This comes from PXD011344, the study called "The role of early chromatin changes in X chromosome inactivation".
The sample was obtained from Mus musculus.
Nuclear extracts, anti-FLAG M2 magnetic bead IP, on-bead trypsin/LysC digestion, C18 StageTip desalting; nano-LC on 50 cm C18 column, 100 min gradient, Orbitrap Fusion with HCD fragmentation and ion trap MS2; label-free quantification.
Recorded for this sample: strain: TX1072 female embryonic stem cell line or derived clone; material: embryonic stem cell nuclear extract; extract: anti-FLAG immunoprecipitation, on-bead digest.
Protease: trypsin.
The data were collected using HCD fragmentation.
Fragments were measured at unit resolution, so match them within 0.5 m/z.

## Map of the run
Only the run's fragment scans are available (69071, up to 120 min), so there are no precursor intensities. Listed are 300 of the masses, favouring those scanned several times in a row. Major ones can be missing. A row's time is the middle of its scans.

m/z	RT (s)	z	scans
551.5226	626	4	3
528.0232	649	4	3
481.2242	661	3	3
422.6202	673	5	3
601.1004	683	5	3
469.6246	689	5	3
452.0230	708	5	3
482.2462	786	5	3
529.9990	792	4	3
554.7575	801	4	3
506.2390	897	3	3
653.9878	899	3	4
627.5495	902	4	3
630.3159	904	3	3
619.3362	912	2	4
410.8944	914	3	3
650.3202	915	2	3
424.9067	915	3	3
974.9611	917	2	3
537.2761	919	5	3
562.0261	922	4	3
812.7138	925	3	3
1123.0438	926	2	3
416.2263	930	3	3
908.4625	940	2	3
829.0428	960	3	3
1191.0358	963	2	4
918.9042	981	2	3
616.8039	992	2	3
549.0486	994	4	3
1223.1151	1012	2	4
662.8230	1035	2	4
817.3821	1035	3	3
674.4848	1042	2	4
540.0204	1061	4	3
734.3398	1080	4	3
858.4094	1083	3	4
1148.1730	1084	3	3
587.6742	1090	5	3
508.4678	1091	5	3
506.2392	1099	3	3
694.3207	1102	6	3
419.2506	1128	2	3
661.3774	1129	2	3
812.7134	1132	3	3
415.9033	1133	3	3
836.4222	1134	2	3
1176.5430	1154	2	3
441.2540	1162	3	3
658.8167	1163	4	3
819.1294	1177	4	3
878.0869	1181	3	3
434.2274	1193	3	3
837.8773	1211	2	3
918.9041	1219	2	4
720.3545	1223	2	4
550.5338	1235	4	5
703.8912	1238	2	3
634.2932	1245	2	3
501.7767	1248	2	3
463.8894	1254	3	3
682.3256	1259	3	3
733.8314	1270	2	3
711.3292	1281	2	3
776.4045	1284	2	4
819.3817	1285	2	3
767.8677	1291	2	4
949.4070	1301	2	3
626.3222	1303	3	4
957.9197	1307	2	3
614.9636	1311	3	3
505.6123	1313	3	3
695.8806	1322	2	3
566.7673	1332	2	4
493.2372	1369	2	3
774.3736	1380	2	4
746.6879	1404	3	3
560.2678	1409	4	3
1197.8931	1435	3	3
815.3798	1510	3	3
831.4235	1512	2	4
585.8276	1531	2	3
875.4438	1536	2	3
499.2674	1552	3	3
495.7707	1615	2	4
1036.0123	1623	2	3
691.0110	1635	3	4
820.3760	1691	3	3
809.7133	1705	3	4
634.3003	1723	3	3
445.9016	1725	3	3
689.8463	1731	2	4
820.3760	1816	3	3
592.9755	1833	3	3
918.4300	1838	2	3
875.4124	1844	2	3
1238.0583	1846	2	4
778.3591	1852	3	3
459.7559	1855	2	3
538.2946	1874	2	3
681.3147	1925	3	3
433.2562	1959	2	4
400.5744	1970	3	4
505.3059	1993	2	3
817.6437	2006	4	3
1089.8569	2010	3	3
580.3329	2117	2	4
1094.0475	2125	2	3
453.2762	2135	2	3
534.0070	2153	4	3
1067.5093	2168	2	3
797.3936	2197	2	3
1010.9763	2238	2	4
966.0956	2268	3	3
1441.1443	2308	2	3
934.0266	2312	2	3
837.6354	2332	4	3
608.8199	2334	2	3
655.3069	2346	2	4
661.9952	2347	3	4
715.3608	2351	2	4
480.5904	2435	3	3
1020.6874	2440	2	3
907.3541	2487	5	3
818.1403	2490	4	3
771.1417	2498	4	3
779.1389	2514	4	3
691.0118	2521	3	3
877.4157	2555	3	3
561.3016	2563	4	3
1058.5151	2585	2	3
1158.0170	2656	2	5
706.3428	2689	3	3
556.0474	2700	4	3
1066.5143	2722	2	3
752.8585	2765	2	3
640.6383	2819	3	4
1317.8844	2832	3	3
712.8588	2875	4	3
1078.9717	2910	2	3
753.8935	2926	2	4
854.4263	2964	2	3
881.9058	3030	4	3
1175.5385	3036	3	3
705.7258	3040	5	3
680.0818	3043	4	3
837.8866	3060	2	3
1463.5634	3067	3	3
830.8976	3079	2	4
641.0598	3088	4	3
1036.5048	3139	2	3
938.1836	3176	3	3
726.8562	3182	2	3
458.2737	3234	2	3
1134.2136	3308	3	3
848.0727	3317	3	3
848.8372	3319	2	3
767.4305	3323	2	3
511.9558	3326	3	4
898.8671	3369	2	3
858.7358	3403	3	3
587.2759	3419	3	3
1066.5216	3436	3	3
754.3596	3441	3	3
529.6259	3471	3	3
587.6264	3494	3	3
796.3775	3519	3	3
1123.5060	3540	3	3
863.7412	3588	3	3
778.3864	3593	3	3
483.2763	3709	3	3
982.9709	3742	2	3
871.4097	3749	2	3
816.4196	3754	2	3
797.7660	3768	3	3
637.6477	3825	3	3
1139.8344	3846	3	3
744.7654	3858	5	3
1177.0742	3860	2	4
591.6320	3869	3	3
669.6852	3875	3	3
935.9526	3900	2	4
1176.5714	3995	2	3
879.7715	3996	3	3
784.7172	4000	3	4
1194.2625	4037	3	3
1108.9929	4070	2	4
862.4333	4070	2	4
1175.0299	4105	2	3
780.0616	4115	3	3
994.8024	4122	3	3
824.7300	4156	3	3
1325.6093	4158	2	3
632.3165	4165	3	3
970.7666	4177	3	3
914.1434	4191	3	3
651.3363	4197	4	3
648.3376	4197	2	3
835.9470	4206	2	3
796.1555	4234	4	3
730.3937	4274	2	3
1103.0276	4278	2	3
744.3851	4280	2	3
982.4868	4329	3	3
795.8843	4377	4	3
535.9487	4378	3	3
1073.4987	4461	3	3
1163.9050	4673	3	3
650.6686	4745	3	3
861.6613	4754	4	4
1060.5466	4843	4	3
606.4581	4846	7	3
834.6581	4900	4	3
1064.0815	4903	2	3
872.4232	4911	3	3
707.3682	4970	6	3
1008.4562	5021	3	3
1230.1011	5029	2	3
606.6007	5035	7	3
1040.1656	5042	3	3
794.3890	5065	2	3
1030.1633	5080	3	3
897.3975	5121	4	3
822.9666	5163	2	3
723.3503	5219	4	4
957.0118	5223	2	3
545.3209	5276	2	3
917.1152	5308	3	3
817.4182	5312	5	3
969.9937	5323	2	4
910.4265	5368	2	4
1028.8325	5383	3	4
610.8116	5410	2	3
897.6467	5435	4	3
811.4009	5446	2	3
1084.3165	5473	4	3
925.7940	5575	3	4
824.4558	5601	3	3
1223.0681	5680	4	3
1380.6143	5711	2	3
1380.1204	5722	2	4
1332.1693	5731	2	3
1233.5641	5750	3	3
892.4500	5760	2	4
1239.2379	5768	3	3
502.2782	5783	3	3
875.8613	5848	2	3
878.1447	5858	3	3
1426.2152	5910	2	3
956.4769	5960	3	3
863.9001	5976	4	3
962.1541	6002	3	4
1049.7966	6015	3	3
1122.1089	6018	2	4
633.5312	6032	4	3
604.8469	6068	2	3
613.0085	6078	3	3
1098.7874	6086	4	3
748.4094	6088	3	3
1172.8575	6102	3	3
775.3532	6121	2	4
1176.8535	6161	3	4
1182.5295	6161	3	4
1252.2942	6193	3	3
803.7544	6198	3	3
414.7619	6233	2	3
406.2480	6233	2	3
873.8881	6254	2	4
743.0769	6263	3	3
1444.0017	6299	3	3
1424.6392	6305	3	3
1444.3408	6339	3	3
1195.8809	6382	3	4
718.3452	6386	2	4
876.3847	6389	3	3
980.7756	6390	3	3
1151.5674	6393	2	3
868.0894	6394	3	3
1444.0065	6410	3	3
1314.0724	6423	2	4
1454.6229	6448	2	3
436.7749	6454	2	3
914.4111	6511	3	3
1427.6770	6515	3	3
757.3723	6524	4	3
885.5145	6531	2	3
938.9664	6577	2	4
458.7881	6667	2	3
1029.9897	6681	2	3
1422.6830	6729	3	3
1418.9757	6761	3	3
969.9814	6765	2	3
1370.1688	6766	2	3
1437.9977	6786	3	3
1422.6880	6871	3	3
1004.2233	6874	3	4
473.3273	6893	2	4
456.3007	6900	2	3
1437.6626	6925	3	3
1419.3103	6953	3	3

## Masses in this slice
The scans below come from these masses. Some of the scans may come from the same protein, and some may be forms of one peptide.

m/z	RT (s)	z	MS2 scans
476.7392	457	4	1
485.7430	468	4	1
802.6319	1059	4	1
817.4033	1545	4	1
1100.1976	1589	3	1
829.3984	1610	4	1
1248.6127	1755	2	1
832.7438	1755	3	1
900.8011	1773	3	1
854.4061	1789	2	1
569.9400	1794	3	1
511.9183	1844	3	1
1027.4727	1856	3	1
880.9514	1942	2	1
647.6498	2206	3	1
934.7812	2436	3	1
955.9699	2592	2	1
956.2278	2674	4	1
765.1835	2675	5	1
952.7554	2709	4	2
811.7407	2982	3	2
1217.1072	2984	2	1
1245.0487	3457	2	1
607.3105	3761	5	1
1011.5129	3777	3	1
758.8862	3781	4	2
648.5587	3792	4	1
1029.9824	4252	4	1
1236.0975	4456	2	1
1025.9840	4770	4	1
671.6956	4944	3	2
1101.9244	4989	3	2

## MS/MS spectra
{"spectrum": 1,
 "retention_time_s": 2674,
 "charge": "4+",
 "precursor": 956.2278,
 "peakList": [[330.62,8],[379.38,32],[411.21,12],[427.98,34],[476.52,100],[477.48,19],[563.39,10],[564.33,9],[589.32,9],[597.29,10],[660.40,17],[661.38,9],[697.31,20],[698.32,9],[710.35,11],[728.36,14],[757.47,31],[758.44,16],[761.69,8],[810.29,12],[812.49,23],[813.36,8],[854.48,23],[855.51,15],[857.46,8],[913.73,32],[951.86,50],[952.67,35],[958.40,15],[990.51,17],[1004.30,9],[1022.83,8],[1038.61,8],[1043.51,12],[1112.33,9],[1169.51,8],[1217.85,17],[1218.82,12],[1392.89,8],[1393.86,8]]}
Peaks accounted for:
- 563.39: y5
- 660.40: y6 +P
- 330.62: y6^2
- 757.47: y7 +P
- 379.38: y7^2
- 854.48: y8 +P
- 427.98: y8^2
- 476.52: y9^2 +P
- 1038.61: y10 +S
- 1393.86: y14
- 761.69: y15^2 +K
- 1004.30: y19^2
- 1112.33: y21^2 +SE
- 1217.85: y23^2 +PN
- 812.49: y23^3
- 728.36: b8
- 857.46: b9 +E
- 1392.89: b27^2
- 990.51: b29^3 +SP
- 1022.83: b30^3 +P
- 597.29: b7-18
- 710.35: b8-18
- 1169.51: y22^2 or b12-17
- 661.38: y6 M+1
- 758.44: y7 M+1
- 855.51: y8 M+1
Assignment: GDAAGDKLELSEDSPNSEQELDKIGGKSPPPPPPPPR
Confidence: highly likely
Other possibilities: none in contention
From: Sickle tail protein (Skt, A2AQ25)

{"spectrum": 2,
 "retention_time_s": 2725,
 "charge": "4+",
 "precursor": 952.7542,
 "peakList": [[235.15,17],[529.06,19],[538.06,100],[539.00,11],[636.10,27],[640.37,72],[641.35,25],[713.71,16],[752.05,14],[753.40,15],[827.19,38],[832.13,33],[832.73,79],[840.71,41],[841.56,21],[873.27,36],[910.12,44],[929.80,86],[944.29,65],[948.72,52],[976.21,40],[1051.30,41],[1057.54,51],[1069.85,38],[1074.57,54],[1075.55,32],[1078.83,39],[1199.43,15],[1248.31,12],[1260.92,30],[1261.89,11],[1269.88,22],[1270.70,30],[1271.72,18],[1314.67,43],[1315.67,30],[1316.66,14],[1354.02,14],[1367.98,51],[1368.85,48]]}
Peaks accounted for:
- 640.37: y6
- 753.40: y7 +L
- 1074.57: y10 +PHS
- 538.06: y10^2
- 1270.70: y12 +PV
- 636.10: y12^2
- 827.19: y16^2
- 976.21: y19^2 +PNS
- 1199.43: y23^2
- 832.13: y24^3 +P
- 1314.67: b14
- 873.27: b18^2
- 929.80: b19^2 +I
- 1078.83: b22^2 +PNS
- 752.05: b23^3 +P
- 1269.88: b26^2 +PST
- 1367.98: b28^2 +PV
- 1260.92: b26-18^2
- 713.71: b22-18^3 or b22-17^3
- 641.35: y6 M+1
- 1075.55: y10 M+1
- 1271.72: y12 M+1
- 1315.67: b14 M+1
Assignment: GDGLVAPRPGSVAHPPHVIPNSPPSTPVPHSLPPSPSR
Confidence: highly likely
Other possibilities: none in contention
From: Sickle tail protein (Skt, A2AQ25)

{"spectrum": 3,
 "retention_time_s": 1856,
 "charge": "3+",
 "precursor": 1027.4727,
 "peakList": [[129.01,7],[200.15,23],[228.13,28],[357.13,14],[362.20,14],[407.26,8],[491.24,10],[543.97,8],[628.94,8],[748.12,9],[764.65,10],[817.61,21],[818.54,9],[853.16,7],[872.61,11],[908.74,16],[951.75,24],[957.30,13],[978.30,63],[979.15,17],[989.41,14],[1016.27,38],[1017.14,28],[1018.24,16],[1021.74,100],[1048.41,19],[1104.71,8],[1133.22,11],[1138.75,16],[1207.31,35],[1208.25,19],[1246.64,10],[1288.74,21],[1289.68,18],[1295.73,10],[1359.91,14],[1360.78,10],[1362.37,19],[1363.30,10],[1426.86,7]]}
Peaks accounted for:
- 362.20: y3 +SQK
- 491.24: y4 +E
- 872.61: y8
- 1016.27: y18^2
- 1138.75: y20^2 +ED
- 1207.31: y21^2 +H
- 1288.74: y22^2 +Y
- 1362.37: y23^2 +F
- 908.74: y23^3
- 1426.86: y24^2 +E
- 951.75: y24^3
- 989.41: y25^3 +L
- 228.13: b2 +NL
- 357.13: b3 +E
- 1048.41: b8
- 817.61: b13^2
- 1104.71: b18^2
- 1133.22: b19^2 +G
- 1359.91: b23^2
- 978.30: b25^3 +SQ
- 129.01: y1-18
- 200.15: a2
Assignment: NLEFYHEDVRKSDVECENGPQVESQK as its M+1 isotope
Confidence: less likely
Other possibilities: NLEFYHEDVRKSDVECEN(deam)GPQVESQK, less likely
From: Sickle tail protein (Skt, A2AQ25), if the peptide is right

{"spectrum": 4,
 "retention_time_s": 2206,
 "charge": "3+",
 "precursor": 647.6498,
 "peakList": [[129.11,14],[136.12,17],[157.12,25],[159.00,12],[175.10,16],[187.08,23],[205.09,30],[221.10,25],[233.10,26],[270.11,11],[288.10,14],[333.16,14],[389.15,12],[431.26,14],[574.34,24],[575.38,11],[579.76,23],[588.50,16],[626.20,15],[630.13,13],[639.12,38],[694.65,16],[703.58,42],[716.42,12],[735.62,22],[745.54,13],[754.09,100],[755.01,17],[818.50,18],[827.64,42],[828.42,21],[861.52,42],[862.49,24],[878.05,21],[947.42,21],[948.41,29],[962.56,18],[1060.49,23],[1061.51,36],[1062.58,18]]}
Peaks accounted for:
- 175.10: y1 +R
- 861.52: y7
- 431.26: y7^2
- 962.56: y8 +T
- 574.34: y10^2 +NA
- 639.12: y11^2 +E
- 703.58: y12^2 +E
- 827.64: y14^2 +FT
- 878.05: y15^2 +T
- 187.08: b2 +AD
- 288.10: b3 +T
- 157.12: y1-18
- 818.50: y14-18^2
- 270.11: b3-18
- 159.00: a2
- 754.09: y13^2 or b14^2
- 862.49: y7 M+1
Assignment: ADTFTEENATPNKSLFR
Confidence: almost certain
Other possibilities: none in contention
From: Sickle tail protein (Skt, A2AQ25)

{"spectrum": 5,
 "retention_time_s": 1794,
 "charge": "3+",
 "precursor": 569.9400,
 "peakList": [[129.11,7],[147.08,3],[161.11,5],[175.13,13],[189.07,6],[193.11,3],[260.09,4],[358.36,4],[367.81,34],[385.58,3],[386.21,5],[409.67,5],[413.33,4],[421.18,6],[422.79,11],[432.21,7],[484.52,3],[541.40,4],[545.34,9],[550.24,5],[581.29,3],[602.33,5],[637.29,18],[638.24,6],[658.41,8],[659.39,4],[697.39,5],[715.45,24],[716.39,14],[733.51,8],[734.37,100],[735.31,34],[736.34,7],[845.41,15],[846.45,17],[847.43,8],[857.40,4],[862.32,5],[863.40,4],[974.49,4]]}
Peaks accounted for:
- 421.18: y3 +MDR
- 550.24: y4 +E
- 637.29: y5 +S
- 734.37: y6 +P
- 367.81: y6^2
- 862.32: y7 +Q
- 432.21: b4
- 545.34: b5 +I
- 658.41: b6 +L
- 715.45: b7 +G
- 358.36: b7^2
- 846.45: b8 +M
- 974.49: b9 +Q
- 845.41: y7-17
- 422.79: y7-18^2
- 697.39: b7-18
- 147.08: a2
- 175.13: y1 or b2
- 638.24: y5 M+1
- 659.39: b6 M+1
- 716.39: b7 M+1
- 735.31: y6 M+1
- 847.43: b8 M+1
Assignment: SSKEILGMQPSEMDR
Confidence: almost certain
Other possibilities: none in contention
From: Sickle tail protein (Skt, A2AQ25)

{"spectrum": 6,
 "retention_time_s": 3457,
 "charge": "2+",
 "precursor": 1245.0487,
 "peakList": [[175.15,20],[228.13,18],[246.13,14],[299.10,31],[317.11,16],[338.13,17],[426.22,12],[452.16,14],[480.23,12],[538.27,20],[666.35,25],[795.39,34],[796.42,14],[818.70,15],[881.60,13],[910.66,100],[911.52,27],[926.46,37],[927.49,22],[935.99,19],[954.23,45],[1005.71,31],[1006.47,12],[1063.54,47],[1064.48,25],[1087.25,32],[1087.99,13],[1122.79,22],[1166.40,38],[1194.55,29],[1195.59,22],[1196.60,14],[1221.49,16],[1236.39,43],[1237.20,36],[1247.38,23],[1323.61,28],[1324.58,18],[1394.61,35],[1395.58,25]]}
Peaks accounted for:
- 175.15: y1 +R
- 338.13: y2 +Y
- 538.27: y4 +SL
- 666.35: y5 +Q
- 795.39: y6 +E
- 926.46: y7 +M
- 1063.54: y8 +H
- 1194.55: y9 +M
- 1323.61: y10 +E
- 1394.61: y11 +A
- 818.70: y13^2 +LQ
- 910.66: y15^2 +PS
- 954.23: y16^2 +S
- 1005.71: y17^2 +C
- 1087.25: y18^2 +Y
- 1122.79: y19^2 +A
- 246.13: b3 +SAS
- 317.11: b4 +A
- 480.23: b5 +Y
- 228.13: b3-18
- 299.10: b4-18
- 452.16: a5
- 1166.40: b12 or y20^2
- 1236.39: precursor-18^2
- 796.42: y6 M+1
- 927.49: y7 M+1
- 1064.48: y8 M+1
- 1195.59: y9 M+1
- 1324.58: y10 M+1
- 1395.58: y11 M+1
Assignment: SASAYCSPSLQAEMHMEQSLYR
Confidence: almost certain
Other possibilities: none in contention
From: Sickle tail protein (Skt, A2AQ25)

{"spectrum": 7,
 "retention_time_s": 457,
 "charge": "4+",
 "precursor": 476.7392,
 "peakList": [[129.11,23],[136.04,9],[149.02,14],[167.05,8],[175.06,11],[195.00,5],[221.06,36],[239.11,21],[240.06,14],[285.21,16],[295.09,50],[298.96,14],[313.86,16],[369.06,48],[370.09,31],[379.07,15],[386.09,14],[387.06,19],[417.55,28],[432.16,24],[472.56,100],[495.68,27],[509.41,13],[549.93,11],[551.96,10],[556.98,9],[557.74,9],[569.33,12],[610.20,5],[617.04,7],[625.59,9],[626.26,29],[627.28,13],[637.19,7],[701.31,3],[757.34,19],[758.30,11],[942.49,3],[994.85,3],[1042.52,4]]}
Peaks accounted for:
- 175.06: y1 +R
- 432.16: y3 +QE
- 569.33: y4 +H
- 285.21: y4^2
- 626.26: y5 +G
- 313.86: y5^2
- 757.34: y6 +M
- 379.07: y6^2
- 1042.52: y9 +TAI
- 625.59: y11^2 +HA
- 417.55: y11^3
- 495.68: y13^3 +PH
- 549.93: y14^3 +Y
- 129.11: b2^2 +QK
- 617.04: y11-18^2
- 239.11: b2-18
- 637.19: b5-17
- 472.56: precursor-18^4
- 136.04: imm. Y
- 627.28: y5 M+1
- 758.30: y6 M+1
Assignment: QKYPHHATAIMGHQER
Confidence: almost certain
Other possibilities: none in contention
From: Sickle tail protein (Skt, A2AQ25)

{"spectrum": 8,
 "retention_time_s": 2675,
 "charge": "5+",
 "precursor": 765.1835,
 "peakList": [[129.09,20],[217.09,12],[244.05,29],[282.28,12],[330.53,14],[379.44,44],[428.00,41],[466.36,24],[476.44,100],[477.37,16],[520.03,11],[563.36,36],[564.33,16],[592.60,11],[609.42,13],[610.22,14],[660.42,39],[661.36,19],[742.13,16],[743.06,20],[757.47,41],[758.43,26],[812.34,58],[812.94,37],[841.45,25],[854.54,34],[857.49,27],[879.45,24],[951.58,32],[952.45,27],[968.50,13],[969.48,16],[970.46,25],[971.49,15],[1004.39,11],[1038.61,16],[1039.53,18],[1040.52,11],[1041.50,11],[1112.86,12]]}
Same neutral mass as scan 1, in a different charge state and at about the same time. Shared peaks include scan 1's y7, y7^2, y8, y8^2, y9^2, y10, y19^2 and y23^3.
Peaks accounted for:
- 466.36: y4
- 563.36: y5 +P
- 282.28: y5^2
- 660.42: y6 +P
- 757.47: y7 +P
- 379.44: y7^2
- 854.54: y8 +P
- 428.00: y8^2
- 951.58: y9 +P
- 476.44: y9^2
- 1038.61: y10 +S
- 520.03: y10^2
- 1004.39: y19^2
- 742.13: y21^3 +SE
- 812.34: y23^3 +PN
- 841.45: y24^3 +S
- 244.05: b3 +GDA
- 857.49: b9
- 970.46: b10 +L
- 1039.53: b11-18
- 564.33: y5 M+1
- 661.36: y6 M+1
- 758.43: y7 M+1
- 971.49: b10 M+1
Assignment: GDAAGDKLELSEDSPNSEQELDKIGGKSPPPPPPPPR
Confidence: highly likely
Other possibilities: none in contention
From: Sickle tail protein (Skt, A2AQ25)

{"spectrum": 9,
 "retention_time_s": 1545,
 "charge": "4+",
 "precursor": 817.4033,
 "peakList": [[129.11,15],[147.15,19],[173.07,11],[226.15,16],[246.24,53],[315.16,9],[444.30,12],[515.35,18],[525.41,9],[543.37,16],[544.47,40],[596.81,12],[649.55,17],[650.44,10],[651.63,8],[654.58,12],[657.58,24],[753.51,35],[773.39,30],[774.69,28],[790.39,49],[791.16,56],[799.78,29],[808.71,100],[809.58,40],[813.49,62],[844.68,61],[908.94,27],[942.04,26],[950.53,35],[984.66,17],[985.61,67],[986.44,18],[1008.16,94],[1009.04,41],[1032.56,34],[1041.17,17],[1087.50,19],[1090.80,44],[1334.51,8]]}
Peaks accounted for:
- 147.15: y1 +K
- 246.24: y2 +V
- 515.35: y5 +PGD
- 950.53: y10
- 1087.50: y11 +H
- 544.47: y11^2
- 649.55: y13^2 +PL
- 790.39: y16^2 +PGQ
- 596.81: y18^3 +HA
- 908.94: y26^3
- 942.04: y27^3 +V
- 173.07: b2 +AT
- 315.16: b4 +AA
- 444.30: b5 +E
- 543.37: b6 +V
- 654.58: b12^2
- 844.68: b16^2
- 985.61: b19^2 +PGQ
- 657.58: b19^3
- 1090.80: b21^2 +PL
- 773.39: b22^3 +H
- 1008.16: b30^3
- 1041.17: b31^3 +V
- 129.11: y1-18
- 226.15: b3-18
- 525.41: b10^2 or b6-18
- 1032.56: y30^3 or b10-17
Assignment: ATAAEVLKHQEETAHAPGQPLHCSTGSPGDVK
Confidence: highly likely
Other possibilities: none in contention
From: Sickle tail protein (Skt, A2AQ25)

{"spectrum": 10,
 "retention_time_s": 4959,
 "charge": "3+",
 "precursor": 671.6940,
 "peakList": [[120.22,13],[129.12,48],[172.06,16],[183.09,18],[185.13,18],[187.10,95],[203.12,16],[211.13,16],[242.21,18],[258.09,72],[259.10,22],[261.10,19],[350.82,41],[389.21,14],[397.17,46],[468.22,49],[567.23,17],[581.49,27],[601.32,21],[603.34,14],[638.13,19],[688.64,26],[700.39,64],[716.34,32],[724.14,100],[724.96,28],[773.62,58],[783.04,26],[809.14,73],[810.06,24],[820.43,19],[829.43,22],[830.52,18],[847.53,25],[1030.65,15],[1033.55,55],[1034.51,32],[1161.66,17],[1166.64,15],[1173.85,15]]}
Peaks accounted for:
- 261.10: y2 +NK
- 389.21: y3 +Q
- 603.34: y5 +TL
- 700.39: y6 +P
- 350.82: y6^2
- 847.53: y7 +F
- 1033.55: y9 +GE
- 1161.66: y10 +K
- 581.49: y10^2
- 638.13: y11^2 +L
- 688.64: y12^2 +T
- 724.14: y13^2 +A
- 773.62: y14^2 +V
- 809.14: y15^2 +A
- 211.13: b2 +(pyro)-QV
- 397.17: b4 +GE
- 468.22: b5 +A
- 567.23: b6 +V
- 1166.64: b12
- 129.12: y1-18
- 829.43: y7-18
- 183.09: a2
- 120.22: imm. F
- 1034.51: y9 M+1
Assignment: (pyro)-QVGEAVATLKGEFPTLQNK
Confidence: almost certain
Other possibilities: none in contention
From: Sickle tail protein (Skt, A2AQ25)

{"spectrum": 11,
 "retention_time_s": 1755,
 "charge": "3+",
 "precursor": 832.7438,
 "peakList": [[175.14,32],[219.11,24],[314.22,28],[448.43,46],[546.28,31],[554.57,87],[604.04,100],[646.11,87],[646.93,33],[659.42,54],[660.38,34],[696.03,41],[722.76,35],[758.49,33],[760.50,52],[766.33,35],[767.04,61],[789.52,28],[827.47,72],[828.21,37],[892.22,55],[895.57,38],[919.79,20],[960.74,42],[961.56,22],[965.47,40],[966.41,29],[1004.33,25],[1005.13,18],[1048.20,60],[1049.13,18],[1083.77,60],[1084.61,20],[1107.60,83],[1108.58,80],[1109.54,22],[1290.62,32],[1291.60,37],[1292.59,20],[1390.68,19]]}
Peaks accounted for:
- 175.14: y1 +R
- 546.28: y4 +AYH
- 659.42: y5 +I
- 758.49: y6 +V
- 895.57: y7 +H
- 448.43: y7^2
- 1107.60: y9 +PD
- 554.57: y9^2
- 604.04: y10^2 +V
- 766.33: y13^2 +PLD
- 892.22: y16^2 +GGH
- 960.74: y17^2 +H
- 1004.33: y18^2 +S
- 722.76: y20^3 +AS
- 789.52: y22^3 +SI
- 219.11: b2 +MS
- 965.47: b10
- 1290.62: b13 +PLD
- 646.11: b13^2
- 919.79: b18^2
- 314.22: b3-18
- 966.41: b10 M+1
Assignment: MSIASSHGGHPLDVPDHVIAYHR
Confidence: almost certain
Other possibilities: none in contention
From: Sickle tail protein (Skt, A2AQ25)

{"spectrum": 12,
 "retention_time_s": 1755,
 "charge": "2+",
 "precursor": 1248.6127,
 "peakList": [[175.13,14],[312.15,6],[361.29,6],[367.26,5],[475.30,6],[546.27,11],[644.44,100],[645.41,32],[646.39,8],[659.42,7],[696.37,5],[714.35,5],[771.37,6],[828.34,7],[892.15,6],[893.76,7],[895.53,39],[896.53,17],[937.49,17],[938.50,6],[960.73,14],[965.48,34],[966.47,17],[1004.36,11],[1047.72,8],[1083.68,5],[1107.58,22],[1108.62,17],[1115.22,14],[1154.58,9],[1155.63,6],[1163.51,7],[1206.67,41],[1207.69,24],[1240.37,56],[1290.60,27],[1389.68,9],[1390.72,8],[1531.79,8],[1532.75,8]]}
Same neutral mass as scan 11, at another charge and at about the same time. Shared peaks include scan 11's y1, y4, y5, y7, y9, y16^2, y17^2 and y18^2.
Peaks accounted for:
- 175.13: y1 +R
- 312.15: y2 +H
- 475.30: y3 +Y
- 546.27: y4 +A
- 659.42: y5 +I
- 895.53: y7 +HV
- 1107.58: y9 +PD
- 1206.67: y10 +V
- 1531.79: y13 +PLD
- 892.15: y16^2 +GGH
- 960.73: y17^2 +H
- 1004.36: y18^2 +S
- 1047.72: y19^2 +S
- 714.35: b7
- 771.37: b8 +G
- 828.34: b9 +G
- 965.48: b10 +H
- 1290.60: b13 +PLD
- 1389.68: b14 +V
- 696.37: b7-18
- 937.49: a10
- 896.53: y7 M+1
- 966.47: b10 M+1
- 1108.62: y9 M+1
- 1207.69: y10 M+1
- 1390.72: b14 M+1
- 1532.75: y13 M+1
Assignment: MSIASSHGGHPLDVPDHVIAYHR
Confidence: almost certain
Other possibilities: none in contention
From: Sickle tail protein (Skt, A2AQ25)

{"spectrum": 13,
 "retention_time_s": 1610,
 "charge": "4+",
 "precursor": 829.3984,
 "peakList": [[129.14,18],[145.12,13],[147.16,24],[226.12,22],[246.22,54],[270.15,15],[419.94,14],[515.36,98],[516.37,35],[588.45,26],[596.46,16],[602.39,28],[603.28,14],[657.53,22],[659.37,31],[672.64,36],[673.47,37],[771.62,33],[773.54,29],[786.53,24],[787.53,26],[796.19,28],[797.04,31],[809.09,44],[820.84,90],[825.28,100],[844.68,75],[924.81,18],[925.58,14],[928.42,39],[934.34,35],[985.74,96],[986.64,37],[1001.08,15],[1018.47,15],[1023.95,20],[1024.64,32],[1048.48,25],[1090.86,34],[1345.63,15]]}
Peaks accounted for:
- 147.16: y1 +K
- 246.22: y2 +V
- 515.36: y5 +PGD
- 602.39: y6 +S
- 659.37: y7 +G
- 1345.63: y13
- 673.47: y13^2
- 924.81: y26^3
- 1001.08: y28^3 +EV
- 1024.64: y29^3 +A
- 1048.48: y30^3 +A
- 809.09: b15^2
- 985.74: b19^2
- 657.53: b19^3
- 1090.86: b21^2 +PL
- 934.34: b27^3
- 1023.95: b30^3 +PGD
- 129.14: y1-18
- 226.12: b3-18
- 145.12: a2
- 844.68: b16^2 or y24^3
- 825.28: precursor-18^4
- 516.37: y5 M+1
- 603.28: y6 M+1
Assignment: ATAAEVLKHQEETAHAPGQPLHC(triox)STGSPGDVK
Confidence: less likely
Other possibilities: none in contention
From: Sickle tail protein (Skt, A2AQ25), if the peptide is right

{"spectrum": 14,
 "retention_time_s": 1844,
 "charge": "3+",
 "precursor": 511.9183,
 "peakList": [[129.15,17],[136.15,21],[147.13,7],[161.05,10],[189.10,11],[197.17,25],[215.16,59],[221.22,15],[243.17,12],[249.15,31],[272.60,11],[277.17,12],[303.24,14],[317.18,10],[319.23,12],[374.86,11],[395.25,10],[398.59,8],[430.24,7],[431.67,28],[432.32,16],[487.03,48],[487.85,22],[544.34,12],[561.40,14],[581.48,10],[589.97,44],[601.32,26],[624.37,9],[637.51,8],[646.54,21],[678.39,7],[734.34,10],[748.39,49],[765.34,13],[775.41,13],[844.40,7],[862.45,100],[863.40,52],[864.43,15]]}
Peaks accounted for:
- 147.13: y1 +K
- 303.24: y2 +R
- 678.39: y5 +EMD
- 765.34: y6 +S
- 862.45: y7 +P
- 561.40: y9^2 +MQ
- 589.97: y10^2 +G
- 646.54: y11^2 +L
- 243.17: b2 +EI
- 544.34: b5 +LGM
- 129.15: y1-18
- 748.39: y6-17
- 844.40: y7-18
- 637.51: y11-18^2
- 395.25: b4-18
- 215.16: a2
- 374.86: y9^3 or y6-17^2
- 431.67: y7^2 or y11^3
- 863.40: y7 M+1
Assignment: EILGMQPSEMDRK
Confidence: almost certain
Other possibilities: none in contention
From: Sickle tail protein (Skt, A2AQ25)

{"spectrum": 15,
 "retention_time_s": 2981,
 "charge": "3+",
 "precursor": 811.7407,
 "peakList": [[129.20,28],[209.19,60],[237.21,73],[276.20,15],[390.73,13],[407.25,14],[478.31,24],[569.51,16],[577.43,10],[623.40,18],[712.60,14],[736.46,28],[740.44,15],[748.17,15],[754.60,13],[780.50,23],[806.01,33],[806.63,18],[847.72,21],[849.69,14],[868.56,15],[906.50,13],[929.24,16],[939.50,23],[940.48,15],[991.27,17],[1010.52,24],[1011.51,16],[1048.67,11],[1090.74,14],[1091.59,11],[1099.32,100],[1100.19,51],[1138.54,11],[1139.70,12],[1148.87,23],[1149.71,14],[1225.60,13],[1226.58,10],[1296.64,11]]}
Peaks accounted for:
- 276.20: y2 +EK
- 407.25: y3 +M
- 478.31: y4 +A
- 577.43: y5 +V
- 740.44: y6 +Y
- 868.56: y7 +Q
- 939.50: y8 +A
- 1010.52: y9 +A
- 1138.54: y10 +Q
- 1225.60: y11 +S
- 1296.64: y12 +A
- 849.69: y16^2
- 991.27: y19^2 +GLL
- 1048.67: y20^2 +D
- 1099.32: y21^2 +T
- 1148.87: y22^2 +V
- 237.21: b2 +HV
- 623.40: b6
- 736.46: b7 +L
- 569.51: b11^2
- 712.60: b14^2 +ASQ
- 847.72: b17^2 +AAQ
- 929.24: b18^2 +Y
- 129.20: y1-18
- 1139.70: y22-18^2
- 209.19: a2
- 748.17: b15^2 or y14-18^2
- 806.01: precursor-18^3
- 940.48: y8 M+1
- 1011.51: y9 M+1
- 1226.58: y11 M+1
Assignment: HVTDGLLKGTDASQAAQYVAMEK
Confidence: almost certain
Other possibilities: none in contention
From: Sickle tail protein (Skt, A2AQ25)

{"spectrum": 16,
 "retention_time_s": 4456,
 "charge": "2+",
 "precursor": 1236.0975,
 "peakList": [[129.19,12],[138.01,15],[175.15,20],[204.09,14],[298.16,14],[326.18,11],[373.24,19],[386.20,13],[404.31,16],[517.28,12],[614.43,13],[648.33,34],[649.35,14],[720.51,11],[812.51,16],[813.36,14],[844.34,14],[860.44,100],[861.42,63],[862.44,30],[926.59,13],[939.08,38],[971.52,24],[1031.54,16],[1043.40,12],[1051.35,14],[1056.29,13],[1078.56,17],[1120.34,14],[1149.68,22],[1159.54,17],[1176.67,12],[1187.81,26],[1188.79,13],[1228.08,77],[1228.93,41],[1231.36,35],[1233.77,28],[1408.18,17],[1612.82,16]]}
Peaks accounted for:
- 175.15: y1 +R
- 373.24: y3 +VV
- 648.33: y6 +CGD
- 860.44: y8 +PD
- 1043.40: y19^2
- 386.20: b3 +NRD
- 614.43: b5 +VE
- 844.34: b7 +ET
- 1228.08: precursor-17^2
- 649.35: y6 M+1
- 861.42: y8 M+1
Assignment: NRDVEETLLQVAQDPDCGDVVR
Confidence: highly likely
Other possibilities: none in contention
From: Phosphatidate cytidylyltransferase, mitochondrial (Tamm41, Q3TUH1)

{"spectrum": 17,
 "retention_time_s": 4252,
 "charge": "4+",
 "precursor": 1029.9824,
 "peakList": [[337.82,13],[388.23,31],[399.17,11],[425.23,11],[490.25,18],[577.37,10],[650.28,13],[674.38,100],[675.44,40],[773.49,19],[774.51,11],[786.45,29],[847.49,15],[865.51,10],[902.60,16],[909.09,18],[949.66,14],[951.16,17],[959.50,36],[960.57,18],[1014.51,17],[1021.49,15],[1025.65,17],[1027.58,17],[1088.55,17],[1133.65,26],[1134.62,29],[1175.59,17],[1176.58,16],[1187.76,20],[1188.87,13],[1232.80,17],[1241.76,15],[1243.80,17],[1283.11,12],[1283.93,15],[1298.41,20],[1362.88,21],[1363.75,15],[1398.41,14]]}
Peaks accounted for:
- 490.25: y4
- 577.37: y5 +S
- 674.38: y6 +P
- 337.82: y6^2
- 773.49: y7 +V
- 902.60: y8 +E
- 959.50: y9 +G
- 1088.55: y10 +E
- 1175.59: y11 +S
- 425.23: b4
- 650.28: b6 +PQ
- 1241.76: b24^2
- 1298.41: b25^2 +L
- 1362.88: b26^2 +E
- 909.09: b26^3
- 1398.41: b27^2 +A
- 1232.80: b24-18^2
- 1025.65: precursor-18^4
- 675.44: y6 M+1
- 774.51: y7 M+1
- 960.57: y9 M+1
Assignment: LSHSPQPPNLGDPVEHLSETSGDSLEAM(ox)SEGEVPSPFAR
Confidence: highly likely
Other possibilities: none in contention
From: Sickle tail protein (Skt, A2AQ25)

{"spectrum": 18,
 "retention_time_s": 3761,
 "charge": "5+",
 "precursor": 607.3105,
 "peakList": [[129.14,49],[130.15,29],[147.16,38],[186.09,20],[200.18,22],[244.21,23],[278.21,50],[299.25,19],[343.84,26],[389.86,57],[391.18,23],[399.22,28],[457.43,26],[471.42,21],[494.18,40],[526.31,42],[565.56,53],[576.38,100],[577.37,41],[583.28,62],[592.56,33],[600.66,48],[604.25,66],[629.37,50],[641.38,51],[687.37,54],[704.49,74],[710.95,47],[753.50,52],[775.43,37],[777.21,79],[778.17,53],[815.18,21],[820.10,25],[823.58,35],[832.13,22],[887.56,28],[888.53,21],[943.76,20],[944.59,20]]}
Peaks accounted for:
- 147.16: y1 +K
- 278.21: y2 +M
- 391.18: y3 +I
- 576.38: y5 +AN
- 704.49: y6 +Q
- 775.43: y7 +A
- 399.22: b3 +RQN
- 200.18: b3^2
- 641.38: b5 +LE
- 389.86: b6^2 +H
- 471.42: b7^2 +Y
- 823.58: b13^2
- 753.50: b18^3
- 777.21: b19^3 +A
- 820.10: b20^3 +Q
- 129.14: a1 or y1-18
- 887.56: b14^2 or y8-17
- 577.37: y5 M+1
Assignment: RQNLEHYNGKEFEKLLEEAQANIMK
Confidence: almost certain
Other possibilities: none in contention
From: Sickle tail protein (Skt, A2AQ25)

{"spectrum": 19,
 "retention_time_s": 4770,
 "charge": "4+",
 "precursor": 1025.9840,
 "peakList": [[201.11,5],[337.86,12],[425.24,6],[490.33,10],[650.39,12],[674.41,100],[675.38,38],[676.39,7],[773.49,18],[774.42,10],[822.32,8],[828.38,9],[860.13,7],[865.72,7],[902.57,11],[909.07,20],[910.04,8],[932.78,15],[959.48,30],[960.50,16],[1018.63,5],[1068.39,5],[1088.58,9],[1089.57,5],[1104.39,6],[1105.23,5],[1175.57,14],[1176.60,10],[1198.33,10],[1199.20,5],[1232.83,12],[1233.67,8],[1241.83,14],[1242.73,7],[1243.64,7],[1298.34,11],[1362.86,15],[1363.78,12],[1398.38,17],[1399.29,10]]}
Relative to scan 17, the neutral mass is about 15.99 Da lighter. Shared peaks include scan 17's y4, y6, y6^2, y7, y8, y9, y10 and y11.
Peaks accounted for:
- 490.33: y4
- 674.41: y6 +PS
- 337.86: y6^2
- 773.49: y7 +V
- 902.57: y8 +E
- 959.48: y9 +G
- 1088.58: y10 +E
- 1175.57: y11 +S
- 201.11: b2 +LS
- 425.24: b4 +HS
- 650.39: b6 +PQ
- 1243.64: b12
- 1068.39: b20^2
- 1198.33: b23^2 +SGD
- 1241.83: b24^2 +S
- 828.38: b24^3
- 1298.34: b25^2 +L
- 1362.86: b26^2 +E
- 909.07: b26^3
- 1398.38: b27^2 +A
- 932.78: b27^3
- 1232.83: b24-18^2
- 675.38: y6 M+1
- 774.42: y7 M+1
- 960.50: y9 M+1
- 1176.60: y11 M+1
Assignment: LSHSPQPPNLGDPVEHLSETSGDSLEAMSEGEVPSPFAR
Confidence: almost certain
Other possibilities: none in contention
From: Sickle tail protein (Skt, A2AQ25)

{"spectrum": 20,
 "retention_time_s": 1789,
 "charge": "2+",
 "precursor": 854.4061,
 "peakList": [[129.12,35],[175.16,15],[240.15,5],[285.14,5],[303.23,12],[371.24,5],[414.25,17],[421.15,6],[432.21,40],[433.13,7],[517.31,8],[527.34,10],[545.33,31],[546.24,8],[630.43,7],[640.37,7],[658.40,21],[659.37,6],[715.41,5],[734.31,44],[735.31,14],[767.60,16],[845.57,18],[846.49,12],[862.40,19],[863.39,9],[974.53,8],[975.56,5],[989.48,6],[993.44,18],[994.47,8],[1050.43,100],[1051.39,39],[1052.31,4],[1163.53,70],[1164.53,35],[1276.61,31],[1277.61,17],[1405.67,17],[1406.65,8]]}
Same neutral mass as scan 5, at another charge and at about the same time. Shared peaks include scan 5's b4, b5, b6, b7, b9, y3, y6 and y7.
Peaks accounted for:
- 421.15: y3 +MDR
- 734.31: y6 +PSE
- 862.40: y7 +Q
- 993.44: y8 +M
- 1050.43: y9 +G
- 1163.53: y10 +L
- 1276.61: y11 +I
- 1405.67: y12 +E
- 303.23: b3 +SSK
- 432.21: b4 +E
- 545.33: b5 +I
- 658.40: b6 +L
- 715.41: b7 +G
- 974.53: b9 +MQ
- 285.14: b3-18
- 414.25: b4-18
- 527.34: b5-18
- 640.37: b6-18
- 517.31: a5
- 630.43: a6
- 175.16: y1 or b2
- 767.60: y13^2 or b14^2
- 845.57: precursor-18^2
- 433.13: b4 M+1
- 546.24: b5 M+1
- 659.37: b6 M+1
- 735.31: y6 M+1
- 863.39: y7 M+1
- 994.47: y8 M+1
- 1051.39: y9 M+1
- 1164.53: y10 M+1
- 1277.61: y11 M+1
- 1406.65: y12 M+1
Assignment: SSKEILGMQPSEMDR
Confidence: almost certain
Other possibilities: none in contention
From: Sickle tail protein (Skt, A2AQ25)

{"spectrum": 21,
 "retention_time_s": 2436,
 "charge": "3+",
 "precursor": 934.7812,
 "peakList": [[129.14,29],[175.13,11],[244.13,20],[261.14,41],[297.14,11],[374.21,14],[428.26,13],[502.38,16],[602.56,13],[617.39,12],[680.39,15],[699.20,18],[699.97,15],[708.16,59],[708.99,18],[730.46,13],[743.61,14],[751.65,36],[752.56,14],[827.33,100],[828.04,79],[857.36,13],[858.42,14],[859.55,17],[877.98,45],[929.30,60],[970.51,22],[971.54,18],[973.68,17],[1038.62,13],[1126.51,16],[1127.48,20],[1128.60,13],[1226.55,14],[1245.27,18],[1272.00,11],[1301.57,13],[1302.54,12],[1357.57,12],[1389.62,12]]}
Relative to scan 8, this peptide measures about 1019.56 Da lighter. The peaks in common include scan 8's b3, b9 and b10.
Peaks accounted for:
- 261.14: y3 +GGK
- 374.21: y4 +I
- 502.38: y5 +K
- 617.39: y6 +D
- 730.46: y7 +L
- 859.55: y8 +E
- 602.56: y11^2 +SEQ
- 708.16: y13^2 +PN
- 751.65: y14^2 +S
- 973.68: y18^2
- 244.13: b3 +GDA
- 857.36: b9
- 970.51: b10 +L
- 1301.57: b13 +SED
- 743.61: b15^2 +SP
- 129.14: y1-18
- 297.14: b4-18
- 971.54: b10 M+1
- 1302.54: b13 M+1
Assignment: GDAAGDKLELSEDSPNSEQELDKIGGK
Confidence: almost certain
Other possibilities: none in contention
From: Sickle tail protein (Skt, A2AQ25)

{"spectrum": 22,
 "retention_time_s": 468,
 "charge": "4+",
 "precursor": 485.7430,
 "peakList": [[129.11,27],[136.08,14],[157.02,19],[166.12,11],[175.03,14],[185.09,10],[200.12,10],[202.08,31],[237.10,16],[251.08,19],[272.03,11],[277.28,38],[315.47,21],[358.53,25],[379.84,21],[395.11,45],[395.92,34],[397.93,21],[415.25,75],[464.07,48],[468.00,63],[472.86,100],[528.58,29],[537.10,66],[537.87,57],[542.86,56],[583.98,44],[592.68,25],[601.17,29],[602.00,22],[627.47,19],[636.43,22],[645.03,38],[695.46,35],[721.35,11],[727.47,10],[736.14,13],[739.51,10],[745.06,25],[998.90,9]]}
Peaks accounted for:
- 175.03: y1 +R
- 272.03: y2 +P
- 379.84: y6^2
- 415.25: y7^2 +A
- 472.86: y8^2 +D
- 537.10: y9^2 +E
- 358.53: y9^3
- 601.17: y10^2 +Q
- 645.03: y11^2 +S
- 695.46: y12^2 +T
- 464.07: y12^3
- 745.06: y13^2 +V
- 542.86: y14^3 +H
- 202.08: b2 +SN
- 739.51: b7
- 627.47: b12^2
- 157.02: y1-18
- 185.09: b2-17
- 721.35: b7-18
Assignment: SNLHVTSQEDAACRRPR
Confidence: almost certain
Other possibilities: none in contention
From: Sickle tail protein (Skt, A2AQ25)

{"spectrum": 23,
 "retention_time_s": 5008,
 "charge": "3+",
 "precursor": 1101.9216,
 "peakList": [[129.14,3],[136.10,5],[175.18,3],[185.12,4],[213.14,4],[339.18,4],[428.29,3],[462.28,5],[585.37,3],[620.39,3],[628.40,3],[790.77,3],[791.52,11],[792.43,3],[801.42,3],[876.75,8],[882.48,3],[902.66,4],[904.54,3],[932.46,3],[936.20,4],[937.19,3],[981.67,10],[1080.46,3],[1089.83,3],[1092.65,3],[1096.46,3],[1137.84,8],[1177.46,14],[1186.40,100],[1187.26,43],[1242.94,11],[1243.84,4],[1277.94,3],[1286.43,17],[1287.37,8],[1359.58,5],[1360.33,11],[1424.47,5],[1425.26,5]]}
Peaks accounted for:
- 175.18: y1 +R
- 462.28: y3 +MR
- 876.75: y16^2
- 981.67: y18^2 +PL
- 1137.84: y21^2 +PSQ
- 1186.40: y22^2 +P
- 1242.94: y23^2 +L
- 1286.43: y24^2 +S
- 1359.58: y25^2 +F
- 1424.47: y26^2 +E
- 213.14: b2 +VL
- 585.37: b6
- 932.46: b9 +FSL
- 339.18: b4-18
- 801.42: b8-18
- 185.12: a2
- 428.29: a5
- 904.54: a9
- 791.52: a8 or y22^3
- 1177.46: y22-18^2 or y22-17^2
Assignment: VLGSVEFSLPPSQPLPAGTSPIHTSLLDMRR as its M+1 isotope
Confidence: about even
Other possibilities: VLGSVEFSLPPSQ(deam)PLPAGTSPIHTSLLDMRR, less likely
The extra dalton could be deamidation or an isotope peak.
From: Sickle tail protein (Skt, A2AQ25)

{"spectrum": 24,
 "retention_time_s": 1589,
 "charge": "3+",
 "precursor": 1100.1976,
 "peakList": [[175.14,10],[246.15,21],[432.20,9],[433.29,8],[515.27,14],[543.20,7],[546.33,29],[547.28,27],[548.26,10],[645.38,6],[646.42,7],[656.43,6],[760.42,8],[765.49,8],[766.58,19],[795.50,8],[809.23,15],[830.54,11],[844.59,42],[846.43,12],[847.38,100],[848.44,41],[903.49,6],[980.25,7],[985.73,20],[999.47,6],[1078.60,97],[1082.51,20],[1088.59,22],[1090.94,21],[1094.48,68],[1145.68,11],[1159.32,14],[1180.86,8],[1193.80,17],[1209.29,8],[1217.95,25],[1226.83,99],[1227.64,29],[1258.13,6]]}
Peaks accounted for:
- 246.15: y2 +VK
- 515.27: y5 +PGD
- 760.42: y8 +TGS
- 847.38: y9 +S
- 1258.13: y24^2
- 543.20: b6
- 656.43: b7 +L
- 809.23: b15^2
- 844.59: b16^2 +A
- 985.73: b19^2 +PGQ
- 1090.94: b21^2 +PL
- 1159.32: b22^2 +H
- 1226.83: b23^2 +C(diox)
- 980.25: b29^3
- 903.49: b9-18
- 1217.95: b23-18^2 or b23-17^2
- 1094.48: precursor-18^3
- 848.44: y9 M+1
Assignment: ATAAEVLKHQEETAHAPGQPLHC(diox)STGSPGDVK
Confidence: about even
Other possibilities: none in contention
From: Sickle tail protein (Skt, A2AQ25), if the peptide is right

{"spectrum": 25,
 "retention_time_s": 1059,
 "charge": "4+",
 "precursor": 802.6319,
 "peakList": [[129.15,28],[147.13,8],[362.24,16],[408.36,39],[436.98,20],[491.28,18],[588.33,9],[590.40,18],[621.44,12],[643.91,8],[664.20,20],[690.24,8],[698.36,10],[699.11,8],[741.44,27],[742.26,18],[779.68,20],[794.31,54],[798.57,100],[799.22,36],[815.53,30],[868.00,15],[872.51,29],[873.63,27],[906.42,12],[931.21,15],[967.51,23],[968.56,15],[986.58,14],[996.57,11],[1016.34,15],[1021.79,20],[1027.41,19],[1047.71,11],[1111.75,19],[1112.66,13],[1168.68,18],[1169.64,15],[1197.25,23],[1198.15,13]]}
Peaks accounted for:
- 147.13: y1 +K
- 362.24: y3 +SQ
- 491.28: y4 +E
- 590.40: y5 +V
- 815.53: y7 +PQ
- 408.36: y7^2
- 872.51: y8 +G
- 436.98: y8^2
- 986.58: y9 +N
- 1027.41: y26^3
- 588.33: b14^3
- 931.21: b15^2 +V
- 664.20: b16^3 +E
- 1111.75: b18^2 +CE
- 741.44: b18^3
- 1168.68: b19^2 +N
- 779.68: b19^3
- 1197.25: b20^2 +G
- 129.15: y1-18
Assignment: KNLEFYHEDVRKSDVECENGPQVESQK
Confidence: highly likely
Other possibilities: none in contention
From: Sickle tail protein (Skt, A2AQ25)

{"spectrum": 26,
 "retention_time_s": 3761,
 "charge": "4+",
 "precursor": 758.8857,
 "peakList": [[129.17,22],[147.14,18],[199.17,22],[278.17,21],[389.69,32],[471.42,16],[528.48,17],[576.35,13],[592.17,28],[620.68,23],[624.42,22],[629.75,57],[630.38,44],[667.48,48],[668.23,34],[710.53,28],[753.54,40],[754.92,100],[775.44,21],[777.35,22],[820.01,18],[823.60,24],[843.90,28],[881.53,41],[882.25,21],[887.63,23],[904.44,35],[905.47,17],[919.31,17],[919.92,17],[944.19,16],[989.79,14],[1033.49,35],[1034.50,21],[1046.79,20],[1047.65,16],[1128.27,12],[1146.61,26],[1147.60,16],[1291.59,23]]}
Same neutral mass as scan 18, at another charge and at about the same time. Recurring here: that scan's b7^2, b18^3, b19^3, b20^3, y1, y2, y5 and y7.
Peaks accounted for:
- 147.14: y1 +K
- 278.17: y2 +M
- 576.35: y5 +ANI
- 775.44: y7 +AQ
- 904.44: y8 +E
- 1033.49: y9 +E
- 1146.61: y10 +L
- 630.38: y11^2 +L
- 989.79: y17^2
- 1046.79: y18^2 +N
- 1128.27: y19^2 +Y
- 389.69: b6^2
- 471.42: b7^2 +Y
- 528.48: b8^2 +N
- 620.68: b10^2 +GK
- 887.63: b14^2
- 592.17: b14^3
- 944.19: b15^2 +L
- 629.75: b15^3
- 667.48: b16^3 +L
- 710.53: b17^3 +E
- 753.54: b18^3 +E
- 777.35: b19^3 +A
- 820.01: b20^3 +Q
- 881.53: b22^3 +AN
- 919.31: b23^3 +I
- 624.42: b5-17
- 129.17: a1
- 823.60: b13^2 or y14-18^2
- 905.47: y8 M+1
- 1034.50: y9 M+1
- 1147.60: y10 M+1
Assignment: RQNLEHYNGKEFEKLLEEAQANIMK
Confidence: almost certain
Other possibilities: none in contention
From: Sickle tail protein (Skt, A2AQ25)

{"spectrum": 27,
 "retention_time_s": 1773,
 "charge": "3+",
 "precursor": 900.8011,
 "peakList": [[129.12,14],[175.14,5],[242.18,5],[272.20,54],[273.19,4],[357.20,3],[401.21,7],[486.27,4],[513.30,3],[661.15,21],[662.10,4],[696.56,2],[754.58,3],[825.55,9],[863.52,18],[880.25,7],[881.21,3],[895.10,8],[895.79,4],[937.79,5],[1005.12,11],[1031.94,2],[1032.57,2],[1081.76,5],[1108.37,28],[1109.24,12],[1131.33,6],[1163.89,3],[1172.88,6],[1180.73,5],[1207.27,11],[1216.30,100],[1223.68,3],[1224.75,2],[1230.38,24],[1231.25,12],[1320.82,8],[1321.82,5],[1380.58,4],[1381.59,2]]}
Peaks accounted for:
- 175.14: y1 +R
- 513.30: y4 +PLK
- 754.58: y6 +IK
- 1223.68: y10
- 1320.82: y11 +P
- 661.15: y11^2
- 696.56: y12^2 +A
- 880.25: y15^2 +GYF
- 937.79: y16^2 +D
- 1108.37: y19^2 +PED
- 1172.88: y20^2 +E
- 1230.38: y21^2 +D
- 863.52: y22^3 +K
- 242.18: b2 +IK
- 357.20: b3 +D
- 486.27: b4 +E
- 1380.58: b12
- 895.10: precursor-18^3
- 1224.75: y10 M+1
- 1321.82: y11 M+1
- 1381.59: b12 M+1
Assignment: IKDEPEDDGYFAPPKEDIKPLKR
Confidence: almost certain
Other possibilities: none in contention
From: DNA topoisomerase 1 (Top1, Q04750)

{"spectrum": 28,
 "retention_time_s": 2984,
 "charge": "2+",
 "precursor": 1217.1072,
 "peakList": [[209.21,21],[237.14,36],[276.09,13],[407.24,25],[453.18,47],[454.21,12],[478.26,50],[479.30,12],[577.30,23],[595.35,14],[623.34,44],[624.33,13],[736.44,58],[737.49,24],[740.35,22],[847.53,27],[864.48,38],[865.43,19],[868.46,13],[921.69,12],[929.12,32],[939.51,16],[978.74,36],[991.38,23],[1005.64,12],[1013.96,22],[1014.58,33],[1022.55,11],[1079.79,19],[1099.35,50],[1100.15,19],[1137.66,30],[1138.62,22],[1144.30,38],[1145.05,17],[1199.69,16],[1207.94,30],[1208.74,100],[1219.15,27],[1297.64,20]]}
The same neutral mass as scan 15, in a different charge state and at about the same time. Shared peaks include that scan's y4, y5, y6, y7, y8, y10, y19^2 and y21^2.
Peaks accounted for:
- 276.09: y2 +EK
- 407.24: y3 +M
- 478.26: y4 +A
- 577.30: y5 +V
- 740.35: y6 +Y
- 868.46: y7 +Q
- 939.51: y8 +A
- 1138.62: y10 +QA
- 991.38: y19^2
- 1099.35: y21^2 +TD
- 237.14: b2 +HV
- 453.18: b4 +TD
- 623.34: b6 +GL
- 736.44: b7 +L
- 864.48: b8 +K
- 921.69: b9 +G
- 1022.55: b10 +T
- 1137.66: b11 +D
- 929.12: b18^2
- 978.74: b19^2 +V
- 1079.79: b21^2 +AM
- 1144.30: b22^2 +E
- 847.53: b8-17
- 1005.64: b10-17
- 209.21: a2
- 595.35: a6
- 1207.94: precursor-18^2
- 454.21: b4 M+1
- 479.30: y4 M+1
- 624.33: b6 M+1
- 737.49: b7 M+1
- 865.43: b8 M+1
Assignment: HVTDGLLKGTDASQAAQYVAMEK
Confidence: almost certain
Other possibilities: none in contention
From: Sickle tail protein (Skt, A2AQ25)

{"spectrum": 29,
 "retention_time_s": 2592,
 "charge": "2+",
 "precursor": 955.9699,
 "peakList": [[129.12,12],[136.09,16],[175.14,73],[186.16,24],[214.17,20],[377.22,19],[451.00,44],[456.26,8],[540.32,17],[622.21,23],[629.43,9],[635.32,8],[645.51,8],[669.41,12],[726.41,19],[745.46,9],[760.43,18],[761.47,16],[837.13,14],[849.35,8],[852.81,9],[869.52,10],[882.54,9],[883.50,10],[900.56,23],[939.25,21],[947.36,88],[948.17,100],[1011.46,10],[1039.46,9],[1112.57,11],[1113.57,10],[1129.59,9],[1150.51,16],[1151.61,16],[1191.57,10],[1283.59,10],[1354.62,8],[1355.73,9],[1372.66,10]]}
Peaks accounted for:
- 175.14: y1 +R
- 645.51: y5
- 900.56: y7 +VR
- 451.00: y7^2
- 1129.59: y9 +ND
- 622.21: y10^2 +L
- 214.17: b2 +NV
- 377.22: b3 +Y
- 540.32: b4 +Y
- 669.41: b5 +E
- 1011.46: b8 +LND
- 882.54: y7-18
- 883.50: y7-17
- 1112.57: y9-17
- 1354.62: y11-17
- 186.16: a2
- 947.36: precursor-18^2
- 136.09: imm. Y
Assignment: NVYYELNDVRNIQDR
Confidence: almost certain
Other possibilities: none in contention
From: Sickle tail protein (Skt, A2AQ25)

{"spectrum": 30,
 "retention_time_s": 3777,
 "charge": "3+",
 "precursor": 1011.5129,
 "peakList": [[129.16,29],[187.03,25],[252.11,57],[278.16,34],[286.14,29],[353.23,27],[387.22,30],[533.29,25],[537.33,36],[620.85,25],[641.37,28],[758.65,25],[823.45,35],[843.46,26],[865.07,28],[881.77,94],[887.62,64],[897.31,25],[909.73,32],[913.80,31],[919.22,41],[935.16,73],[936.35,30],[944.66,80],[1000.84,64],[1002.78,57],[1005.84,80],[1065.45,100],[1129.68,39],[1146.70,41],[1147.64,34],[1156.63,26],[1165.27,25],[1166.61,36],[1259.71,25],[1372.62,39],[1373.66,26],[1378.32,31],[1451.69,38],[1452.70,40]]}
Same neutral mass as scan 18, at another charge and at about the same time. Shared peaks include scan 18's b5, b13^2 and y2.
Peaks accounted for:
- 278.16: y2 +MK
- 1146.70: y10
- 1259.71: y11 +L
- 897.31: y15^2
- 641.37: b5
- 620.85: b10^2
- 823.45: b13^2 +EFE
- 887.62: b14^2 +K
- 1000.84: b16^2 +LL
- 1065.45: b17^2 +E
- 1129.68: b18^2 +E
- 1165.27: b19^2 +A
- 843.46: b21^3 +QA
- 881.77: b22^3 +N
- 1378.32: b23^2 +I
- 919.22: b23^3
- 935.16: b15-18^2
- 129.16: a1 or y1-18
- 758.65: b12^2 or y13^2
- 1005.84: precursor-18^3
- 1147.64: y10 M+1
Assignment: RQNLEHYNGKEFEKLLEEAQANIMK
Confidence: highly likely
Other possibilities: none in contention
From: Sickle tail protein (Skt, A2AQ25)

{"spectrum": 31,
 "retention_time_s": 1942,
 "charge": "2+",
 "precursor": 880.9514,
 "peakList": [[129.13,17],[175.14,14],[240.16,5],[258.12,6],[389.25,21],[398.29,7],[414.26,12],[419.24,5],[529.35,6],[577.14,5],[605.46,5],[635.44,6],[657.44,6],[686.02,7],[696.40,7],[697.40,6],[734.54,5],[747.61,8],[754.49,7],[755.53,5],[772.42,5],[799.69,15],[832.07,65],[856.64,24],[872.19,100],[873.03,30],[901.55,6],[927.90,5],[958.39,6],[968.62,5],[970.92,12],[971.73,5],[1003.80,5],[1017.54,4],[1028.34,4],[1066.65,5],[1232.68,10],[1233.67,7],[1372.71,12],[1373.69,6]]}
Peaks accounted for:
- 175.14: y1 +R
- 389.25: y3 +TI
- 605.46: y5 +TD
- 1232.68: y11
- 398.29: b3 +QLR
- 529.35: b4 +M
- 968.62: b8
- 1372.71: b12
- 872.19: precursor-18^2
- 1233.67: y11 M+1
- 1373.69: b12 M+1
Assignment: QLRMPNEVTSTDTIR
Confidence: highly likely
Other possibilities: none in contention
From: Sickle tail protein (Skt, A2AQ25)

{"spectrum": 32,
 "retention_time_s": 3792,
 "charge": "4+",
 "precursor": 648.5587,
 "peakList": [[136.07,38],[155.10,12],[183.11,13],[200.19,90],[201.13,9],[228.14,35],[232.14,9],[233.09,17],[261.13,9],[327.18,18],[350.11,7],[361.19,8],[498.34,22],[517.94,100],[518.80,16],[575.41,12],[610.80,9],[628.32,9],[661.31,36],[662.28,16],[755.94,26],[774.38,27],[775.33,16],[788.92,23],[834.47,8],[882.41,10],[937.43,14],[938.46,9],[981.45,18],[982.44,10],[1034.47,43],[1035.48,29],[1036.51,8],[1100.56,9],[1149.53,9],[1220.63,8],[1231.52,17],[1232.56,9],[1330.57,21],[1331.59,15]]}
Peaks accounted for:
- 232.14: y2 +GR
- 361.19: y3 +E
- 498.34: y4 +H
- 661.31: y5 +Y
- 774.38: y6 +L
- 937.43: y7 +Y
- 1034.47: y8 +P
- 517.94: y8^2
- 1149.53: y9 +D
- 575.41: y9^2
- 1220.63: y10 +A
- 610.80: y10^2
- 755.94: y18^3
- 788.92: y19^3 +V
- 228.14: b2 +NL
- 327.18: b3 +V
- 200.19: a2
- 136.07: imm. Y
- 662.28: y5 M+1
- 775.33: y6 M+1
- 938.46: y7 M+1
- 1035.48: y8 M+1
Assignment: NLVMFRNEGFYADPYLYHEGR
Confidence: almost certain
Other possibilities: none in contention
From: Sickle tail protein (Skt, A2AQ25)

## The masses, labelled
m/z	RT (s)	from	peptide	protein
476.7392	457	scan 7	QKYPHHATAIMGHQER	Skt
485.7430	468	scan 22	SNLHVTSQEDAACRRPR	Skt
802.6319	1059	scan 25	KNLEFYHEDVRKSDVECENGPQVESQK	Skt
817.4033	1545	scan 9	ATAAEVLKHQEETAHAPGQPLHCSTGSPGDVK	Skt
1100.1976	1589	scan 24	ATAAEVLKHQEETAHAPGQPLHC(diox)STGSPGDVK (only a guess)	Skt, if the peptide is right
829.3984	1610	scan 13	ATAAEVLKHQEETAHAPGQPLHC(triox)STGSPGDVK (only a guess)	Skt, if the peptide is right
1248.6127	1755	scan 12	MSIASSHGGHPLDVPDHVIAYHR	Skt
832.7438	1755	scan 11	MSIASSHGGHPLDVPDHVIAYHR	Skt
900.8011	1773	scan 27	IKDEPEDDGYFAPPKEDIKPLKR	Top1
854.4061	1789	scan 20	SSKEILGMQPSEMDR	Skt
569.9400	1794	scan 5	SSKEILGMQPSEMDR	Skt
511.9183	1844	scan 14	EILGMQPSEMDRK	Skt
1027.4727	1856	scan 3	NLEFYHEDVRKSDVECENGPQVESQK as its M+1 isotope (only a guess)	Skt, if the peptide is right
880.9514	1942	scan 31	QLRMPNEVTSTDTIR	Skt
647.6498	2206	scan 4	ADTFTEENATPNKSLFR	Skt
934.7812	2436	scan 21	GDAAGDKLELSEDSPNSEQELDKIGGK	Skt
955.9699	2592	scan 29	NVYYELNDVRNIQDR	Skt
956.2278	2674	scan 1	GDAAGDKLELSEDSPNSEQELDKIGGKSPPPPPPPPR	Skt
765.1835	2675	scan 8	GDAAGDKLELSEDSPNSEQELDKIGGKSPPPPPPPPR	Skt
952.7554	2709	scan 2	GDGLVAPRPGSVAHPPHVIPNSPPSTPVPHSLPPSPSR	Skt
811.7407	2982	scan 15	HVTDGLLKGTDASQAAQYVAMEK	Skt
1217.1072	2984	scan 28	HVTDGLLKGTDASQAAQYVAMEK	Skt
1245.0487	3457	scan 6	SASAYCSPSLQAEMHMEQSLYR	Skt
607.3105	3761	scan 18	RQNLEHYNGKEFEKLLEEAQANIMK	Skt
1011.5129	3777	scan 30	RQNLEHYNGKEFEKLLEEAQANIMK	Skt
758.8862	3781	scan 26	RQNLEHYNGKEFEKLLEEAQANIMK	Skt
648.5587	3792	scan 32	NLVMFRNEGFYADPYLYHEGR	Skt
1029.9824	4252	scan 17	LSHSPQPPNLGDPVEHLSETSGDSLEAM(ox)SEGEVPSPFAR	Skt
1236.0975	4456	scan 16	NRDVEETLLQVAQDPDCGDVVR	Tamm41
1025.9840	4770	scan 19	LSHSPQPPNLGDPVEHLSETSGDSLEAMSEGEVPSPFAR	Skt
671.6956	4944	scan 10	(pyro)-QVGEAVATLKGEFPTLQNK	Skt
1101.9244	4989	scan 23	VLGSVEFSLPPSQPLPAGTSPIHTSLLDMRR as its M+1 isotope (uncertain)	Skt

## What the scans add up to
- Scans 1, 2, 4, 5, 6, 7, 8, 9, 10, 11, 12, 14, 15, 17, 18, 19, 20, 21, 22, 23, 25, 26, 28, 29, 30, 31 and 32: 20 peptides of Sickle tail protein (Skt, A2AQ25). These scans cover residues 28-44, 74-89, 99-114, 124-162, 197-211, 242-256, 292-329, 383-426, 431-452, 621-651, 760-778, 820-874, 981-1005, 1022-1058, 1180-1206 and 1239-1255 of its 1946 residues. Scans 3, 13 and 24 may belong here too.